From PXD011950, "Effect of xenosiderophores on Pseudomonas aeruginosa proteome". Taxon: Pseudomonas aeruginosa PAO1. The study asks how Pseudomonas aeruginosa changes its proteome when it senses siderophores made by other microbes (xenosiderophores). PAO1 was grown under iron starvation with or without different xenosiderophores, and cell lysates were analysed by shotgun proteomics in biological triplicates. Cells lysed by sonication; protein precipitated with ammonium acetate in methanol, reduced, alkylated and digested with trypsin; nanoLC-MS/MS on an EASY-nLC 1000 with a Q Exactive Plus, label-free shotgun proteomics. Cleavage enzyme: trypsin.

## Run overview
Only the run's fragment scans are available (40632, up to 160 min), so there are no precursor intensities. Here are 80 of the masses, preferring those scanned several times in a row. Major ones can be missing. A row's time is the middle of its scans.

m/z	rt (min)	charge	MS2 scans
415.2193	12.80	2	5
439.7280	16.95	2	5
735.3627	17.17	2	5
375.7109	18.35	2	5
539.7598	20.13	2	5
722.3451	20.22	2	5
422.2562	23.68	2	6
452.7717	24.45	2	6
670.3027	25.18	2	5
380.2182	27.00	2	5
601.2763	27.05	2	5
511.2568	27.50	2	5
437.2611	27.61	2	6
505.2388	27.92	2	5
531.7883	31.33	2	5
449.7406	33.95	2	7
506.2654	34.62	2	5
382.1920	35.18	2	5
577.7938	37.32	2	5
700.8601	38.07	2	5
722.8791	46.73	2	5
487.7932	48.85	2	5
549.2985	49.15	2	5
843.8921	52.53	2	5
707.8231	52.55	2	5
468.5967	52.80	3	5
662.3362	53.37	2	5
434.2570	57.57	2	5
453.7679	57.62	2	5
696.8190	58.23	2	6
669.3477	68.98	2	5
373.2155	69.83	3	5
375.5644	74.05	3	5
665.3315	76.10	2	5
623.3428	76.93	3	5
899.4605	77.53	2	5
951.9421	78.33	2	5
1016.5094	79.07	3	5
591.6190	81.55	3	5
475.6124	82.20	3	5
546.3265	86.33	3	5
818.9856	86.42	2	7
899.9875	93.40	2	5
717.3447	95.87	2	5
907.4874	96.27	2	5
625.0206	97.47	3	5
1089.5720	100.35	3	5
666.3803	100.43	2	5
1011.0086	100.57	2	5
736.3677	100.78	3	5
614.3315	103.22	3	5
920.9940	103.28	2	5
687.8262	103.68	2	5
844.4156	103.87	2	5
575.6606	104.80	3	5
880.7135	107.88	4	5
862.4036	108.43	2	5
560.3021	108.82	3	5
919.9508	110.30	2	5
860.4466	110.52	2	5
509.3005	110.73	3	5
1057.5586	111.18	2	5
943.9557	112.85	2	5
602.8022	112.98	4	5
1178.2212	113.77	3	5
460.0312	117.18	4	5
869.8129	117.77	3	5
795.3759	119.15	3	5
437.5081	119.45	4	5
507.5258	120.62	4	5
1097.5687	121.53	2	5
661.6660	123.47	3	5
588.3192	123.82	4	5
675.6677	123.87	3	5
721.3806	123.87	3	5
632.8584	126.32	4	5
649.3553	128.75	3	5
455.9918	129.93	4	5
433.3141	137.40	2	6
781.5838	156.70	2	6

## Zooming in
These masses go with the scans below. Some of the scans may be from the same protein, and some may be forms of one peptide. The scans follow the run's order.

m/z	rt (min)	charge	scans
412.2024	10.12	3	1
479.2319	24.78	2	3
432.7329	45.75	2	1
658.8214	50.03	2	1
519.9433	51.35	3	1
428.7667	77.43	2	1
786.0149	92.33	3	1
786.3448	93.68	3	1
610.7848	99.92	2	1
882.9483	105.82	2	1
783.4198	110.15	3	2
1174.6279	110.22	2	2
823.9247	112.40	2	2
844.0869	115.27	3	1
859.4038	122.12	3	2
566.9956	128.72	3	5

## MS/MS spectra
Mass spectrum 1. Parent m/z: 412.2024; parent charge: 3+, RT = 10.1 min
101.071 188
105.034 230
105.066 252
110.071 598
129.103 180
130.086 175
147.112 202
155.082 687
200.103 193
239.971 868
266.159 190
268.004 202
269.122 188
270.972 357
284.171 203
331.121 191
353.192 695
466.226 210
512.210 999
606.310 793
Annotation: {"147.112": "y1 +K", "284.171": "y2 +H", "606.310": "y5 +GQH", "353.192": "y6(2+) +V", "200.103": "b2 +QA", "129.103": "y1-H2O", "130.086": "y1-NH3", "266.159": "y2-H2O", "466.226": "y8-NH3(2+)", "269.122": "b3-H2O", "512.210": "b5-H2O", "101.071": "a1", "331.121": "int(SQD)", "110.071": "immonium H"}
Suggested sequence: QASQDVGQHHK 99%
From: Leucine--tRNA ligase (leuS, Q9HX33)

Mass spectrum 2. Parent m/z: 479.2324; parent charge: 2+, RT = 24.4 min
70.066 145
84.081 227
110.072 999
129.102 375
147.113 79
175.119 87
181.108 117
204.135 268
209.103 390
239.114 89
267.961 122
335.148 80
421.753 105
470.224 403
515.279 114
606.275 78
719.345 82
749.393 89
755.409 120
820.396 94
Annotation: {"175.119": "y1 +R", "335.148": "y2 +C[+57.0215]", "606.275": "y5 +AAE", "719.345": "y6 +I", "820.396": "y7 +T", "239.114": "b2 +HT", "470.224": "p-H2O(2+)", "110.072": "immonium H"}
Suggested sequence: HTIAAEC[+57.0215]R 99%
From: PIN domain-containing protein (PA3919, Q9HX94)

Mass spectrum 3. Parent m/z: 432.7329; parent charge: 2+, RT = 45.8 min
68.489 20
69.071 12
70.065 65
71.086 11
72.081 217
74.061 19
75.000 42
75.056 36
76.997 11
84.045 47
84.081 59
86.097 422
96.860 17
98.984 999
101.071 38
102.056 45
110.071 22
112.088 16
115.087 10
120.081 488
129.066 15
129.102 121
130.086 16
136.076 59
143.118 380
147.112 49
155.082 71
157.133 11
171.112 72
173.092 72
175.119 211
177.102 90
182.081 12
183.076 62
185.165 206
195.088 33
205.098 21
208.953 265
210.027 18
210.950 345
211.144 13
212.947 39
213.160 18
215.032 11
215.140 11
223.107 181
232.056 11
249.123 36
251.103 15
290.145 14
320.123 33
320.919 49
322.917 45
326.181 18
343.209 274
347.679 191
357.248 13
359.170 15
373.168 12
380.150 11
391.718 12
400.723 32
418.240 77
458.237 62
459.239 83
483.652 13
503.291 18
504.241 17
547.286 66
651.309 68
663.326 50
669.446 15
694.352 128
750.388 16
Annotation: {"175.119": "y1 +R", "290.145": "y2 +D", "418.240": "y3 +K", "547.286": "y4 +E", "694.352": "y5 +F", "347.679": "y5(2+)", "171.112": "b2 +GI", "143.118": "a2", "84.045": "immonium E-H2O", "84.081": "immonium K-NH3", "86.097": "immonium L/I", "102.056": "immonium E", "112.088": "immonium R-NH3", "120.081": "immonium F"}
Suggested sequence: GIFEKDR 98%
From: ATP-binding protease component ClpA (clpA, Q9I0L8)

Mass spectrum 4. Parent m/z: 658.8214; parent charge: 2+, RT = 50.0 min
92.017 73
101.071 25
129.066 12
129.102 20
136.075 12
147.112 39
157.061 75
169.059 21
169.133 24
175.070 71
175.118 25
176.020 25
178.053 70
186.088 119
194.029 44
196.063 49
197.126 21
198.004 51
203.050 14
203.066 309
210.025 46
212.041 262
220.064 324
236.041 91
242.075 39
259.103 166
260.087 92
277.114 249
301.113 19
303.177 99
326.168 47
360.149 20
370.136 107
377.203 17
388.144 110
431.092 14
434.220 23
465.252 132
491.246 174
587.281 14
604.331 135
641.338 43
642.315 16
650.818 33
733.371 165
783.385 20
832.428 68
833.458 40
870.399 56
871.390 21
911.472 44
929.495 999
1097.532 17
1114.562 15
Annotation: {"147.112": "y1 +K", "377.203": "y3 +TE", "434.220": "y4 +G", "491.246": "y5 +G", "604.331": "y6 +I", "733.371": "y7 +E", "832.428": "y8 +V", "929.495": "y9 +P", "465.252": "y9(2+)", "1114.562": "y11 +GQ", "203.066": "b2 +SD", "260.087": "b3 +G", "388.144": "b4 +Q", "129.102": "y1-H2O", "911.472": "y9-H2O", "1097.532": "y11-NH3", "242.075": "b3-H2O", "370.136": "b4-H2O", "175.070": "a2", "360.149": "a4", "169.133": "int(PV-CO)", "186.088": "int(GQ)", "197.126": "int(PV)", "301.113": "int(DGQ)", "326.168": "int(PVE)", "101.071": "immonium Q"}
Suggested sequence: SDGQPVEIGGTEK 99%
From: Leucine--tRNA ligase (leuS, Q9HX33)

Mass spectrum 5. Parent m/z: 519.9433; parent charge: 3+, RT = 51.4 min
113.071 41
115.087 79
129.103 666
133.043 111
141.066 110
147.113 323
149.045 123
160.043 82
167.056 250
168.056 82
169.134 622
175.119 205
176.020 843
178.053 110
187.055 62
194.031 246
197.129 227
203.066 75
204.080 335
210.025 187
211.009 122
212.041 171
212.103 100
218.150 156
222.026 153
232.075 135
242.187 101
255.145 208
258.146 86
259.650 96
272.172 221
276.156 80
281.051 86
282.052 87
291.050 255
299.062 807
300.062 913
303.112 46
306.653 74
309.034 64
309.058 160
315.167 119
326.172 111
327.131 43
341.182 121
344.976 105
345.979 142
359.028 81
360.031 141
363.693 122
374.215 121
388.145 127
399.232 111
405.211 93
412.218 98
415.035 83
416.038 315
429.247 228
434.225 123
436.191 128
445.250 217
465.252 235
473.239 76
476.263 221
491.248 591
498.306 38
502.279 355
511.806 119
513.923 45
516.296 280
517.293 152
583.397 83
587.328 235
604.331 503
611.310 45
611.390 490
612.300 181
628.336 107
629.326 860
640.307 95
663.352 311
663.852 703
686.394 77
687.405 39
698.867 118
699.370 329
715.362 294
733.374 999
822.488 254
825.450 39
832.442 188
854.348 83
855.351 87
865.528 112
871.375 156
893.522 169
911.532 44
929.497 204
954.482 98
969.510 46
Against scan 4, the neutral mass is about 241.18 Da heavier. Recurring here: scan 4's y1, y4, y5, y6, y7, y8, y9 and y9(2+). Shifted by that mass: that scan's b4 to 629.326 (b6 here).
Annotation: {"147.113": "y1 +K", "276.156": "y2 +E", "434.225": "y4 +GT", "491.248": "y5 +G", "604.331": "y6 +I", "733.374": "y7 +E", "832.442": "y8 +V", "929.497": "y9 +P", "465.252": "y9(2+)", "242.187": "b2 +LK", "629.326": "b6", "315.167": "b6(2+)", "363.693": "b7(2+) +P", "825.450": "b8 +V", "954.482": "b9 +E", "129.103": "y1-H2O", "258.146": "y2-H2O", "473.239": "y5-H2O", "715.362": "y7-H2O", "611.310": "b6-H2O", "612.300": "b6-NH3", "306.653": "b6-NH3(2+)", "326.172": "int(PVE)", "388.145": "int(SDGQ)"}
Suggested sequence: LKSDGQPVEIGGTEK 99%
From: Leucine--tRNA ligase (leuS, Q9HX33)

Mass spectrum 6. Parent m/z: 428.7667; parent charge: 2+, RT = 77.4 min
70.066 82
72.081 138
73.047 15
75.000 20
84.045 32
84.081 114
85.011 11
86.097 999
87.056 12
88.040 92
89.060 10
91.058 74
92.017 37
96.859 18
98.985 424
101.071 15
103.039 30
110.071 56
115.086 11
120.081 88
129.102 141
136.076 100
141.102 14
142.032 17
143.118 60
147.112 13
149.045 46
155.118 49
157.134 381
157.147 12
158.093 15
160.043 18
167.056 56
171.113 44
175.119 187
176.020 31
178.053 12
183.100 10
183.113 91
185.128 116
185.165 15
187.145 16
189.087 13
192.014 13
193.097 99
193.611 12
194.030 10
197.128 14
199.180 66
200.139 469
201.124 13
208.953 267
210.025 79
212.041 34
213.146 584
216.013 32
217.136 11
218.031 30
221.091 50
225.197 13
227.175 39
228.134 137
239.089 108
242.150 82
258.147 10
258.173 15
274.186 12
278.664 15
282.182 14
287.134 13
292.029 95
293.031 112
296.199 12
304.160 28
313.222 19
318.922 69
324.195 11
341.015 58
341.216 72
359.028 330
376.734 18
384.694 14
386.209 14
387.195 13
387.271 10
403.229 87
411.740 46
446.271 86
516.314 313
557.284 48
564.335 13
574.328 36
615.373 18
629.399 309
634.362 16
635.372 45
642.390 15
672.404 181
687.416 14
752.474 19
Annotation: {"175.119": "y1 +R", "274.186": "y2 +V", "387.271": "y3 +L", "516.314": "y4 +E", "672.404": "y6 +GV", "185.128": "b2 +AL", "242.150": "b3 +G", "341.216": "b4 +V", "158.093": "y1-NH3", "157.134": "a2", "313.222": "a4", "72.081": "immonium V", "84.045": "immonium E-H2O", "86.097": "immonium L/I"}
Suggested sequence: ALGVELVR 85%; else none of these 15%
From: ATP-binding protease component ClpA (clpA, Q9I0L8)

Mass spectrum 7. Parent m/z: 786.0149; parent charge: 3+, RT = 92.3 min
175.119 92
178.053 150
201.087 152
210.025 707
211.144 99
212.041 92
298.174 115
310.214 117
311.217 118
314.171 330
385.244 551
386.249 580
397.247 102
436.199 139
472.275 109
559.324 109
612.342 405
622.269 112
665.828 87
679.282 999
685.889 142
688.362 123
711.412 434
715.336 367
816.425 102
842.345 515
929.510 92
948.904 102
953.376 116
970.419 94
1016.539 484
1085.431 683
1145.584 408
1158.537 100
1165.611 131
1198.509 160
Annotation: {"175.119": "y1 +R", "436.199": "y3 +TC[+57.0215]", "622.269": "y5 +AD", "679.282": "y6 +G", "842.345": "y7 +Y", "970.419": "y8 +Q", "1085.431": "y9 +D", "1198.509": "y10 +I", "715.336": "b7", "1158.537": "b11", "953.376": "y8-NH3"}
Suggested sequence: SKNNGVDPQSMIDQYGADTC[+57.0215]R 90%
From: Leucine--tRNA ligase (leuS, Q9HX33)
Likely also present: EALLESLQEGQQVK/2 at m/z 786.42, with b2 201.087, b3 314.171, y6 688.362, y7 816.425, y8 929.510, y9 1016.539, y10 1145.584

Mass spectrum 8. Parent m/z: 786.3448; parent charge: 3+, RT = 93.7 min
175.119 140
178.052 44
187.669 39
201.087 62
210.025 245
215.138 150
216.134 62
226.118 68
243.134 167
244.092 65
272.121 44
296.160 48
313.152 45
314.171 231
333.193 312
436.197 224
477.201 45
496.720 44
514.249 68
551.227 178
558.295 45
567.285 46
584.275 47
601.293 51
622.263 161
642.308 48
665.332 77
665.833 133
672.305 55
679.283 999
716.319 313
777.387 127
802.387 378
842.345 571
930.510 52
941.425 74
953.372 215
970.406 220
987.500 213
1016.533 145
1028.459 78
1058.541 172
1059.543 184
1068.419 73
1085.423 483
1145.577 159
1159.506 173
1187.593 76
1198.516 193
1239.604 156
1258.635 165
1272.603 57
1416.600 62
Compared with scan 7, this peptide measures about 0.99 Da heavier. The peaks in common include that scan's y1, y3, y5, y6, y7, y8, y9 and y10. Shifted by that mass: scan 7's b7 to 716.319, b11 to 1159.506.
Annotation: {"175.119": "y1 +R", "436.197": "y3 +TC[+57.0215]", "551.227": "y4 +D", "622.263": "y5 +A", "679.283": "y6 +G", "842.345": "y7 +Y", "970.406": "y8 +Q", "1085.423": "y9 +D", "1198.516": "y10 +I", "1416.600": "y12 +SM", "216.134": "b2 +SK", "601.293": "b6", "716.319": "b7 +D", "941.425": "b9 +PQ", "1028.459": "b10 +S", "1159.506": "b11 +M", "1272.603": "b12 +I", "953.372": "y8-NH3", "1068.419": "y9-NH3", "313.152": "b3-NH3", "584.275": "b6-NH3", "226.118": "int(PQ)", "244.092": "int(DQ)", "672.305": "int(PQSMID)"}
Suggested sequence: SKNN[+0.9840]GVDPQSMIDQYGADTC[+57.0215]R 70%; else SKN[+0.9840]NGVDPQSMIDQYGADTC[+57.0215]R 25%
The peaks do not settle the modification site.
From: Leucine--tRNA ligase (leuS, Q9HX33)

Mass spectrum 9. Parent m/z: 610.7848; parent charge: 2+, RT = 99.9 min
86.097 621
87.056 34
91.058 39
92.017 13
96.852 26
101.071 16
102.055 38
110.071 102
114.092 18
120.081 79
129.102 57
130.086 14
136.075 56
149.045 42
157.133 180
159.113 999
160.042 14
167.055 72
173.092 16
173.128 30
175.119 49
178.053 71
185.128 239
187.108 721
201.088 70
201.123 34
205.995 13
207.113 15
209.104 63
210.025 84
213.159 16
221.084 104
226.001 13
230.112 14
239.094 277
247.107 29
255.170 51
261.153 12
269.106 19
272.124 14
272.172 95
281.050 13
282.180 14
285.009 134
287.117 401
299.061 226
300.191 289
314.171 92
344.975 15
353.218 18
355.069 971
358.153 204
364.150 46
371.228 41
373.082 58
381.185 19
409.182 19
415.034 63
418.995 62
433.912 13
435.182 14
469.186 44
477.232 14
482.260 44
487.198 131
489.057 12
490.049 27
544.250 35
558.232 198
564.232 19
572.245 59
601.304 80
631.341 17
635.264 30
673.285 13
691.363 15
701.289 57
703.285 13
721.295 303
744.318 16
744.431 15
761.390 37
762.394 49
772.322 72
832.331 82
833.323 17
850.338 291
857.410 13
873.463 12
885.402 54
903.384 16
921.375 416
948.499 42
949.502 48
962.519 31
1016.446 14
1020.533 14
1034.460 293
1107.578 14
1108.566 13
Annotation: {"287.117": "y2 +HM", "358.153": "y3 +A", "487.198": "y4 +E", "558.232": "y5 +A", "721.295": "y6 +Y", "850.338": "y7 +E", "921.375": "y8 +A", "1034.460": "y9 +L", "187.108": "b2 +SV", "300.191": "b3 +L", "371.228": "b4 +A", "269.106": "y2-H2O", "469.186": "y4-H2O", "703.285": "y6-H2O", "832.331": "y7-H2O", "1016.446": "y9-H2O", "282.180": "b3-H2O", "353.218": "b4-H2O", "482.260": "b5-H2O", "159.113": "a2", "157.133": "int(LA-CO)", "173.092": "int(AE-CO)", "185.128": "int(LA)", "201.088": "int(AE)", "209.104": "int(AH)", "213.159": "int(VL)", "272.124": "int(AEA)", "314.171": "int(LAE)", "364.150": "int(AEY)", "409.182": "int(AEAH)", "477.232": "int(LAEY)", "86.097": "immonium L/I", "102.055": "immonium E", "110.071": "immonium H", "136.075": "immonium Y"}
Suggested sequence: SVLAEYAEAHM 99%
From: PIN domain-containing protein (PA3919, Q9HX94)

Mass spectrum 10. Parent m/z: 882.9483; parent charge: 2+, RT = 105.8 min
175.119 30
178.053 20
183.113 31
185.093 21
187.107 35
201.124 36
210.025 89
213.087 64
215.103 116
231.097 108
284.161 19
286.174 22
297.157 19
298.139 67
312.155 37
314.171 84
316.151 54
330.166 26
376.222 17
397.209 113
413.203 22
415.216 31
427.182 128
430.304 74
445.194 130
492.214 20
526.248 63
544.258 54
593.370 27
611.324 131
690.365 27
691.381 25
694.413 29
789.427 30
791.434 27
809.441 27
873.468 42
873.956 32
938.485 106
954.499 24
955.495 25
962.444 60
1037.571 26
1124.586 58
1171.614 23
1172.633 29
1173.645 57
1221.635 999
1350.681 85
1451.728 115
Annotation: {"430.304": "y4", "593.370": "y5 +Y", "694.413": "y6 +T", "809.441": "y7 +D", "938.485": "y8 +E", "1124.586": "y10 +SV", "1221.635": "y11 +P", "611.324": "y11(2+)", "1350.681": "y12 +E", "1451.728": "y13 +T", "215.103": "b2 +VD", "314.171": "b3 +V", "415.216": "b4 +T", "544.258": "b5 +E", "791.434": "y7-H2O", "397.209": "b4-H2O", "526.248": "b5-H2O", "187.107": "a2", "286.174": "a3", "183.113": "int(VT-H2O)", "185.093": "int(PS)", "201.124": "int(VT)", "213.087": "int(TE-H2O)", "231.097": "int(TE)", "284.161": "int(PSV)", "298.139": "int(DVT-H2O)", "312.155": "int(VTE-H2O)", "316.151": "int(DVT)", "330.166": "int(VTE)", "413.203": "int(EPSV)", "445.194": "int(DVTE)"}
Suggested sequence: VDVTEPSVEDTYGILK 99%
From: ATP-binding protease component ClpA (clpA, Q9I0L8)

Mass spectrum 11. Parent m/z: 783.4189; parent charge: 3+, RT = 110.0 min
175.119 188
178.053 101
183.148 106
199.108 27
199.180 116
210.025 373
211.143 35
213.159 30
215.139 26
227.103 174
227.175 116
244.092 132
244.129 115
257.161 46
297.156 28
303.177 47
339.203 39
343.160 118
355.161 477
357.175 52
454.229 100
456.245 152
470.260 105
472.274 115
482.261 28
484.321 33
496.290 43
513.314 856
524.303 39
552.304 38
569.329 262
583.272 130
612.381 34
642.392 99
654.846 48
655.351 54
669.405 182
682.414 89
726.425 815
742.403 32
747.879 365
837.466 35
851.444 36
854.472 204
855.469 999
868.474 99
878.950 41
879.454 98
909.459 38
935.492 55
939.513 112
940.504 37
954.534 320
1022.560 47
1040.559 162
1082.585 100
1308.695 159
Annotation: {"175.119": "y1 +R", "303.177": "y2 +Q", "513.314": "y4 +PI", "257.161": "y4(2+)", "612.381": "y5 +V", "669.405": "y6 +G", "726.425": "y7 +G", "855.469": "y8 +E", "954.534": "y9 +V", "1082.585": "y10 +Q", "1308.695": "y12 +PE", "654.846": "y12(2+)", "227.175": "b2 +LI", "470.260": "b4 +DQ", "569.329": "b5 +V", "682.414": "b6 +L", "868.474": "b8 +GE", "939.513": "b9 +A", "1040.559": "b10 +T", "496.290": "y4-NH3", "552.304": "b5-NH3", "851.444": "b8-NH3", "199.180": "a2", "183.148": "int(PI-CO)", "199.108": "int(TP)", "211.143": "int(PI)", "213.159": "int(VL)", "227.103": "int(PE)", "244.092": "int(DQ)", "339.203": "int(PIQ)", "343.160": "int(DQV)", "355.161": "int(PEQ)", "357.175": "int(IDQ)", "454.229": "int(PEQV)", "456.245": "int(IDQV)", "583.272": "int(PEQVE)", "655.351": "y12(2+) isotope"}
Suggested sequence: LIDQVLGEATPEQVEGGVPIQR 99%
From: PIN domain-containing protein (PA3919, Q9HX94)

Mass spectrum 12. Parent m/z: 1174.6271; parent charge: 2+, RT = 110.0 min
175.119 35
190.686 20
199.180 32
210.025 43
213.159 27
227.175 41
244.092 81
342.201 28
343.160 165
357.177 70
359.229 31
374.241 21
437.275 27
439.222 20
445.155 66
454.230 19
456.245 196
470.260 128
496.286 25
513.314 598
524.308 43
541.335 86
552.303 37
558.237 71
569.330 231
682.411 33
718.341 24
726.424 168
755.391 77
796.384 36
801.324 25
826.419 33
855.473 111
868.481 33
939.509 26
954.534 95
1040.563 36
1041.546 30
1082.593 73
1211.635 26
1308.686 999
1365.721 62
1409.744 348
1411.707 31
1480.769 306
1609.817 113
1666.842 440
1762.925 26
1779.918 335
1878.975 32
Same neutral mass as scan 11, at another charge and at about the same time. The peaks in common include scan 11's b10, y1, y4, y7, y8, y9, y10 and y12.
Annotation: {"175.119": "y1 +R", "513.314": "y4 +PIQ", "726.424": "y7 +GGV", "855.473": "y8 +E", "954.534": "y9 +V", "1082.593": "y10 +Q", "1211.635": "y11 +E", "1308.686": "y12 +P", "1409.744": "y13 +T", "1480.769": "y14 +A", "1609.817": "y15 +E", "1666.842": "y16 +G", "1779.918": "y17 +L", "1878.975": "y18 +V", "227.175": "b2 +LI", "342.201": "b3 +D", "470.260": "b4 +Q", "569.330": "b5 +V", "682.411": "b6 +L", "868.481": "b8 +GE", "939.509": "b9 +A", "1040.563": "b10 +T", "496.286": "y4-NH3", "552.303": "b5-NH3", "199.180": "a2", "541.335": "a5", "213.159": "int(VL)", "244.092": "int(DQ)", "343.160": "int(DQV)", "357.177": "int(IDQ)", "454.230": "int(PEQV)", "456.245": "int(IDQV)"}
Suggested sequence: LIDQVLGEATPEQVEGGVPIQR 99%
From: PIN domain-containing protein (PA3919, Q9HX94)

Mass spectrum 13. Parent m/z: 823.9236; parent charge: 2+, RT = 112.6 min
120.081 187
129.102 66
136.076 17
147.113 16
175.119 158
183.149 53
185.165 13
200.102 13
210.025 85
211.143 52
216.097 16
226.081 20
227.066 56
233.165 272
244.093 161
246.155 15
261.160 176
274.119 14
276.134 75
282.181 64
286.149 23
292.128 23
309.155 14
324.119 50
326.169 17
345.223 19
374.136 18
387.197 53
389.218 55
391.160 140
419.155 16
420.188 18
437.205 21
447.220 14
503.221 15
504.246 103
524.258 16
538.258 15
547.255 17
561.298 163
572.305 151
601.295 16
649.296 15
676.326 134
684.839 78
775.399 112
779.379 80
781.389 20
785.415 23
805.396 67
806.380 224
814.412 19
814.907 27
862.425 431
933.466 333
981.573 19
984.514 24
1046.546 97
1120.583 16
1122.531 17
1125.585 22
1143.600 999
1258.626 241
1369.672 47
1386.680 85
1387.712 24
Annotation: {"175.119": "y1 +R", "246.155": "y2 +A", "345.223": "y3 +V", "561.298": "y5 +SE", "676.326": "y6 +D", "775.399": "y7 +V", "862.425": "y8 +S", "933.466": "y9 +A", "1046.546": "y10 +L", "1143.600": "y11 +P", "572.305": "y11(2+)", "1258.626": "y12 +D", "1386.680": "y13 +Q", "261.160": "b2 +LF", "389.218": "b3 +Q", "504.246": "b4 +D", "601.295": "b5 +P", "785.415": "b7 +LA", "1125.585": "y11-H2O", "1369.672": "y13-NH3", "684.839": "y13-H2O(2+)", "233.165": "a2", "814.907": "p-H2O(2+)", "183.149": "int(PL-CO)", "211.143": "int(PL)", "216.097": "int(QD-CO)", "244.093": "int(QD)", "276.134": "int(FQ)", "282.181": "int(PLA)", "326.169": "int(DPL)", "391.160": "int(FQD)", "120.081": "immonium F"}
Suggested sequence: LFQDPLASVDSEVAR 99%
From: Glutamine amidotransferase type-2 domain-containing protein (PA1307, Q9I437)

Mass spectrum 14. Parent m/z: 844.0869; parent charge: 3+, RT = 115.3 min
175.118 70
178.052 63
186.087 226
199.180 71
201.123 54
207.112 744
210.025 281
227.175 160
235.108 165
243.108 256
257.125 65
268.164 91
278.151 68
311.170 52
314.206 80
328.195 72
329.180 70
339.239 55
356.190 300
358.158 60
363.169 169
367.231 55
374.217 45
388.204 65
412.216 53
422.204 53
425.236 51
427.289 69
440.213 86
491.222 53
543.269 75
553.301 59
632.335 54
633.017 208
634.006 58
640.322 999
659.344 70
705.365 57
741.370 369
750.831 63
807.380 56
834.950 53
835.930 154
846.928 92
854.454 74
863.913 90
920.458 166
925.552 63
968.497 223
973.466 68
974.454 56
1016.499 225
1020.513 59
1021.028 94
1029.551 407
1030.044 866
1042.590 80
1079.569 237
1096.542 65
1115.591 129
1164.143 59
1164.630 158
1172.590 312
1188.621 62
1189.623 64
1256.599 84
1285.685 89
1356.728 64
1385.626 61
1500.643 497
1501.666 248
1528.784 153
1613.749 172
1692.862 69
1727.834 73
Annotation: {"278.151": "y2 +MK", "543.269": "y4 +HQ", "640.322": "y5 +P", "741.370": "y6 +T", "854.454": "y7 +L", "968.497": "y8 +N", "1096.542": "y9 +Q", "1256.599": "y10 +C[+57.0215]", "1385.626": "y11 +E", "1500.643": "y12 +D", "750.831": "y12(2+)", "1613.749": "y13 +I", "807.380": "y13(2+)", "863.913": "y14(2+) +L", "920.458": "y15(2+) +I", "1020.513": "y17(2+) +SL", "235.108": "b2 +SF", "363.169": "b3 +Q", "491.222": "b4 +Q", "388.204": "y3-H2O", "207.112": "a2", "311.170": "int(QSL-H2O)", "314.206": "int(SLI)", "329.180": "int(QSL)", "356.190": "int(QNL)", "358.158": "int(IDE)", "427.289": "int(SLIL)"}
Suggested sequence: SFQQSLILIDEC[+57.0215]QNLTPHQMK 99%
From: PIN domain-containing protein (PA3919, Q9HX94)

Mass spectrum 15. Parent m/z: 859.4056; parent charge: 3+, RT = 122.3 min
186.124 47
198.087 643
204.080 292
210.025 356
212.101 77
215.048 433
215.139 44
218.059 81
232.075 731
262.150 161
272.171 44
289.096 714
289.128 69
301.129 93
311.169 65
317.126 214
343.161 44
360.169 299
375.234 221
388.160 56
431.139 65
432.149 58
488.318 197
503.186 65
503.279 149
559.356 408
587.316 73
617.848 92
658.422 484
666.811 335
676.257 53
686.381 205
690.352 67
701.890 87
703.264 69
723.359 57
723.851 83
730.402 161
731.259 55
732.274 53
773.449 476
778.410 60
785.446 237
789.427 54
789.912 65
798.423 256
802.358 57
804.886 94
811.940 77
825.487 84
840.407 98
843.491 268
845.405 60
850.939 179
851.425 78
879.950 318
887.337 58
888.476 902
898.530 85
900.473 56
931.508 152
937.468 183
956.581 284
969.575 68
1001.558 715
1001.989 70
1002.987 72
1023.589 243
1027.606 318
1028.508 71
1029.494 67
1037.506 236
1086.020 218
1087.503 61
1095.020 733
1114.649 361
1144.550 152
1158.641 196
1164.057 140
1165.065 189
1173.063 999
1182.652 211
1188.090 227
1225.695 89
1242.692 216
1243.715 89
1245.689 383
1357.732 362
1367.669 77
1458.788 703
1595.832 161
Annotation: {"262.150": "y2 +SR", "375.234": "y3 +L", "488.318": "y4 +L", "559.356": "y5 +A", "658.422": "y6 +V", "773.449": "y7 +D", "888.476": "y8 +D", "1001.558": "y9 +I", "1114.649": "y10 +L", "1242.692": "y11 +Q", "1357.732": "y12 +D", "1458.788": "y13 +T", "1595.832": "y14 +H", "798.423": "y14(2+)", "879.950": "y15(2+) +Y", "937.468": "y16(2+) +D", "1001.989": "y17(2+) +E", "1037.506": "y18(2+) +A", "1095.020": "y19(2+) +D", "1144.550": "y20(2+) +V", "1173.063": "y21(2+) +G", "232.075": "b2 +AC[+57.0215]", "289.096": "b3 +G", "388.160": "b4 +V", "503.186": "b5 +D", "703.264": "b7 +AE", "789.427": "y14-H2O(2+)", "789.912": "y14-NH3(2+)", "1028.508": "y18-H2O(2+)", "1086.020": "y19-H2O(2+)", "1164.057": "y21-H2O(2+)", "204.080": "a2", "360.169": "a4", "218.059": "int(C[+57.0215]G)", "301.129": "int(YH)", "317.126": "int(C[+57.0215]GV)", "343.161": "int(GVDA)", "431.139": "int(DAED)"}
Suggested sequence: AC[+57.0215]GVDAEDYHTDQLIDDVALLSR 99%
From: PIN domain-containing protein (PA3919, Q9HX94)
Likely also present: LTGNAIRVPTPNVSMAILNLNLEK/3 at m/z 860.15, with b2 215.139, y4 503.279, b8 825.487, y7 843.491, y8 956.581, b10 1023.589, y9 1027.606, y11 1245.689

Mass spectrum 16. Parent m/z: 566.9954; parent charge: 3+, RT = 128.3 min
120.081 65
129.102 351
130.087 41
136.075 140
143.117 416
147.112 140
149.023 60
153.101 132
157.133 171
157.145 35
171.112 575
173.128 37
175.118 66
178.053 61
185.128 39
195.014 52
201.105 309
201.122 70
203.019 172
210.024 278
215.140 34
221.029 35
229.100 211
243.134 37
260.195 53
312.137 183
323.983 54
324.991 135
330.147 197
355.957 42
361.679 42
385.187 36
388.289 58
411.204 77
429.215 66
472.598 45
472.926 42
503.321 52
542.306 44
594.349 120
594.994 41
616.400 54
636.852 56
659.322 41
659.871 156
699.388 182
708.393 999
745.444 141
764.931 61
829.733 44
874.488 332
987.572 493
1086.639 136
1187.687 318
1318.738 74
Annotation: {"147.112": "y1 +K", "260.195": "y2 +L", "388.289": "y3 +K", "503.321": "y4 +D", "616.400": "y5 +L", "745.444": "y6 +E", "874.488": "y7 +E", "987.572": "y8 +L", "1086.639": "y9 +V", "1187.687": "y10 +T", "594.349": "y10(2+)", "1318.738": "y11 +M", "659.871": "y11(2+)", "708.393": "y12(2+) +P", "472.598": "y12(3+)", "764.931": "y13(2+) +I", "171.112": "b2 +VA", "129.102": "y1-H2O", "130.087": "y1-NH3", "699.388": "y12-H2O(2+)", "153.101": "b2-H2O", "143.117": "a2", "157.133": "int(AI-CO)", "173.128": "int(TV-CO)", "185.128": "int(AI)", "201.105": "int(PM-CO)", "201.122": "int(TV)", "215.140": "int(LE-CO)", "229.100": "int(PM)", "243.134": "int(LE)", "312.137": "int(PMT-H2O)", "330.147": "int(PMT)", "429.215": "int(PMTV)"}
Suggested sequence: VAIPMTVLEELDKLK 99%
From: PIN domain-containing protein (PA3919, Q9HX94)

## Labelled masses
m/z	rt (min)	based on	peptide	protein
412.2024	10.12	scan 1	QASQDVGQHHK	leuS
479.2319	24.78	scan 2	HTIAAEC[+57.0215]R	PIN domain-containing protein (Q9HX94)
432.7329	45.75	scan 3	GIFEKDR	clpA
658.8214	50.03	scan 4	SDGQPVEIGGTEK	leuS
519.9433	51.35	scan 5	LKSDGQPVEIGGTEK	leuS
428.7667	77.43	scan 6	ALGVELVR	clpA
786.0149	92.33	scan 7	SKNNGVDPQSMIDQYGADTC[+57.0215]R	leuS
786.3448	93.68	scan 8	SKNN[+0.9840]GVDPQSMIDQYGADTC[+57.0215]R (site uncertain)	leuS
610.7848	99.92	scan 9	SVLAEYAEAHM	PIN domain-containing protein (Q9HX94)
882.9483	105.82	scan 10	VDVTEPSVEDTYGILK	clpA
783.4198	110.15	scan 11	LIDQVLGEATPEQVEGGVPIQR	PIN domain-containing protein (Q9HX94)
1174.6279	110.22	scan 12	LIDQVLGEATPEQVEGGVPIQR	PIN domain-containing protein (Q9HX94)
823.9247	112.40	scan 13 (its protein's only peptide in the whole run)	LFQDPLASVDSEVAR	Glutamine amidotransferase type-2 domain-containing protein (Q9I437) (rests on one peptide)
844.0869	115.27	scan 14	SFQQSLILIDEC[+57.0215]QNLTPHQMK	PIN domain-containing protein (Q9HX94)
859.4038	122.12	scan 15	AC[+57.0215]GVDAEDYHTDQLIDDVALLSR	PIN domain-containing protein (Q9HX94)
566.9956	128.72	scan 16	VAIPMTVLEELDKLK	PIN domain-containing protein (Q9HX94)

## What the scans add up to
- Scans 1, 4, 5, 7 and 8: 4 peptides of Leucine--tRNA ligase (leuS, Q9HX33). These scans cover residues 618-632, 636-656 and 724-734 of its 873 residues.
- Scans 2, 9, 11, 12, 14, 15 and 16: 6 peptides of PIN domain-containing protein (PA3919, Q9HX94). These scans cover residues 37-51, 55-62, 67-88, 151-173, 376-396 and 453-463 of its 463 residues.
- Scans 3, 6 and 10: 3 peptides of ATP-binding protease component ClpA (clpA, Q9I0L8). These scans cover residues 334-340, 349-364 and 516-523 of its 758 residues.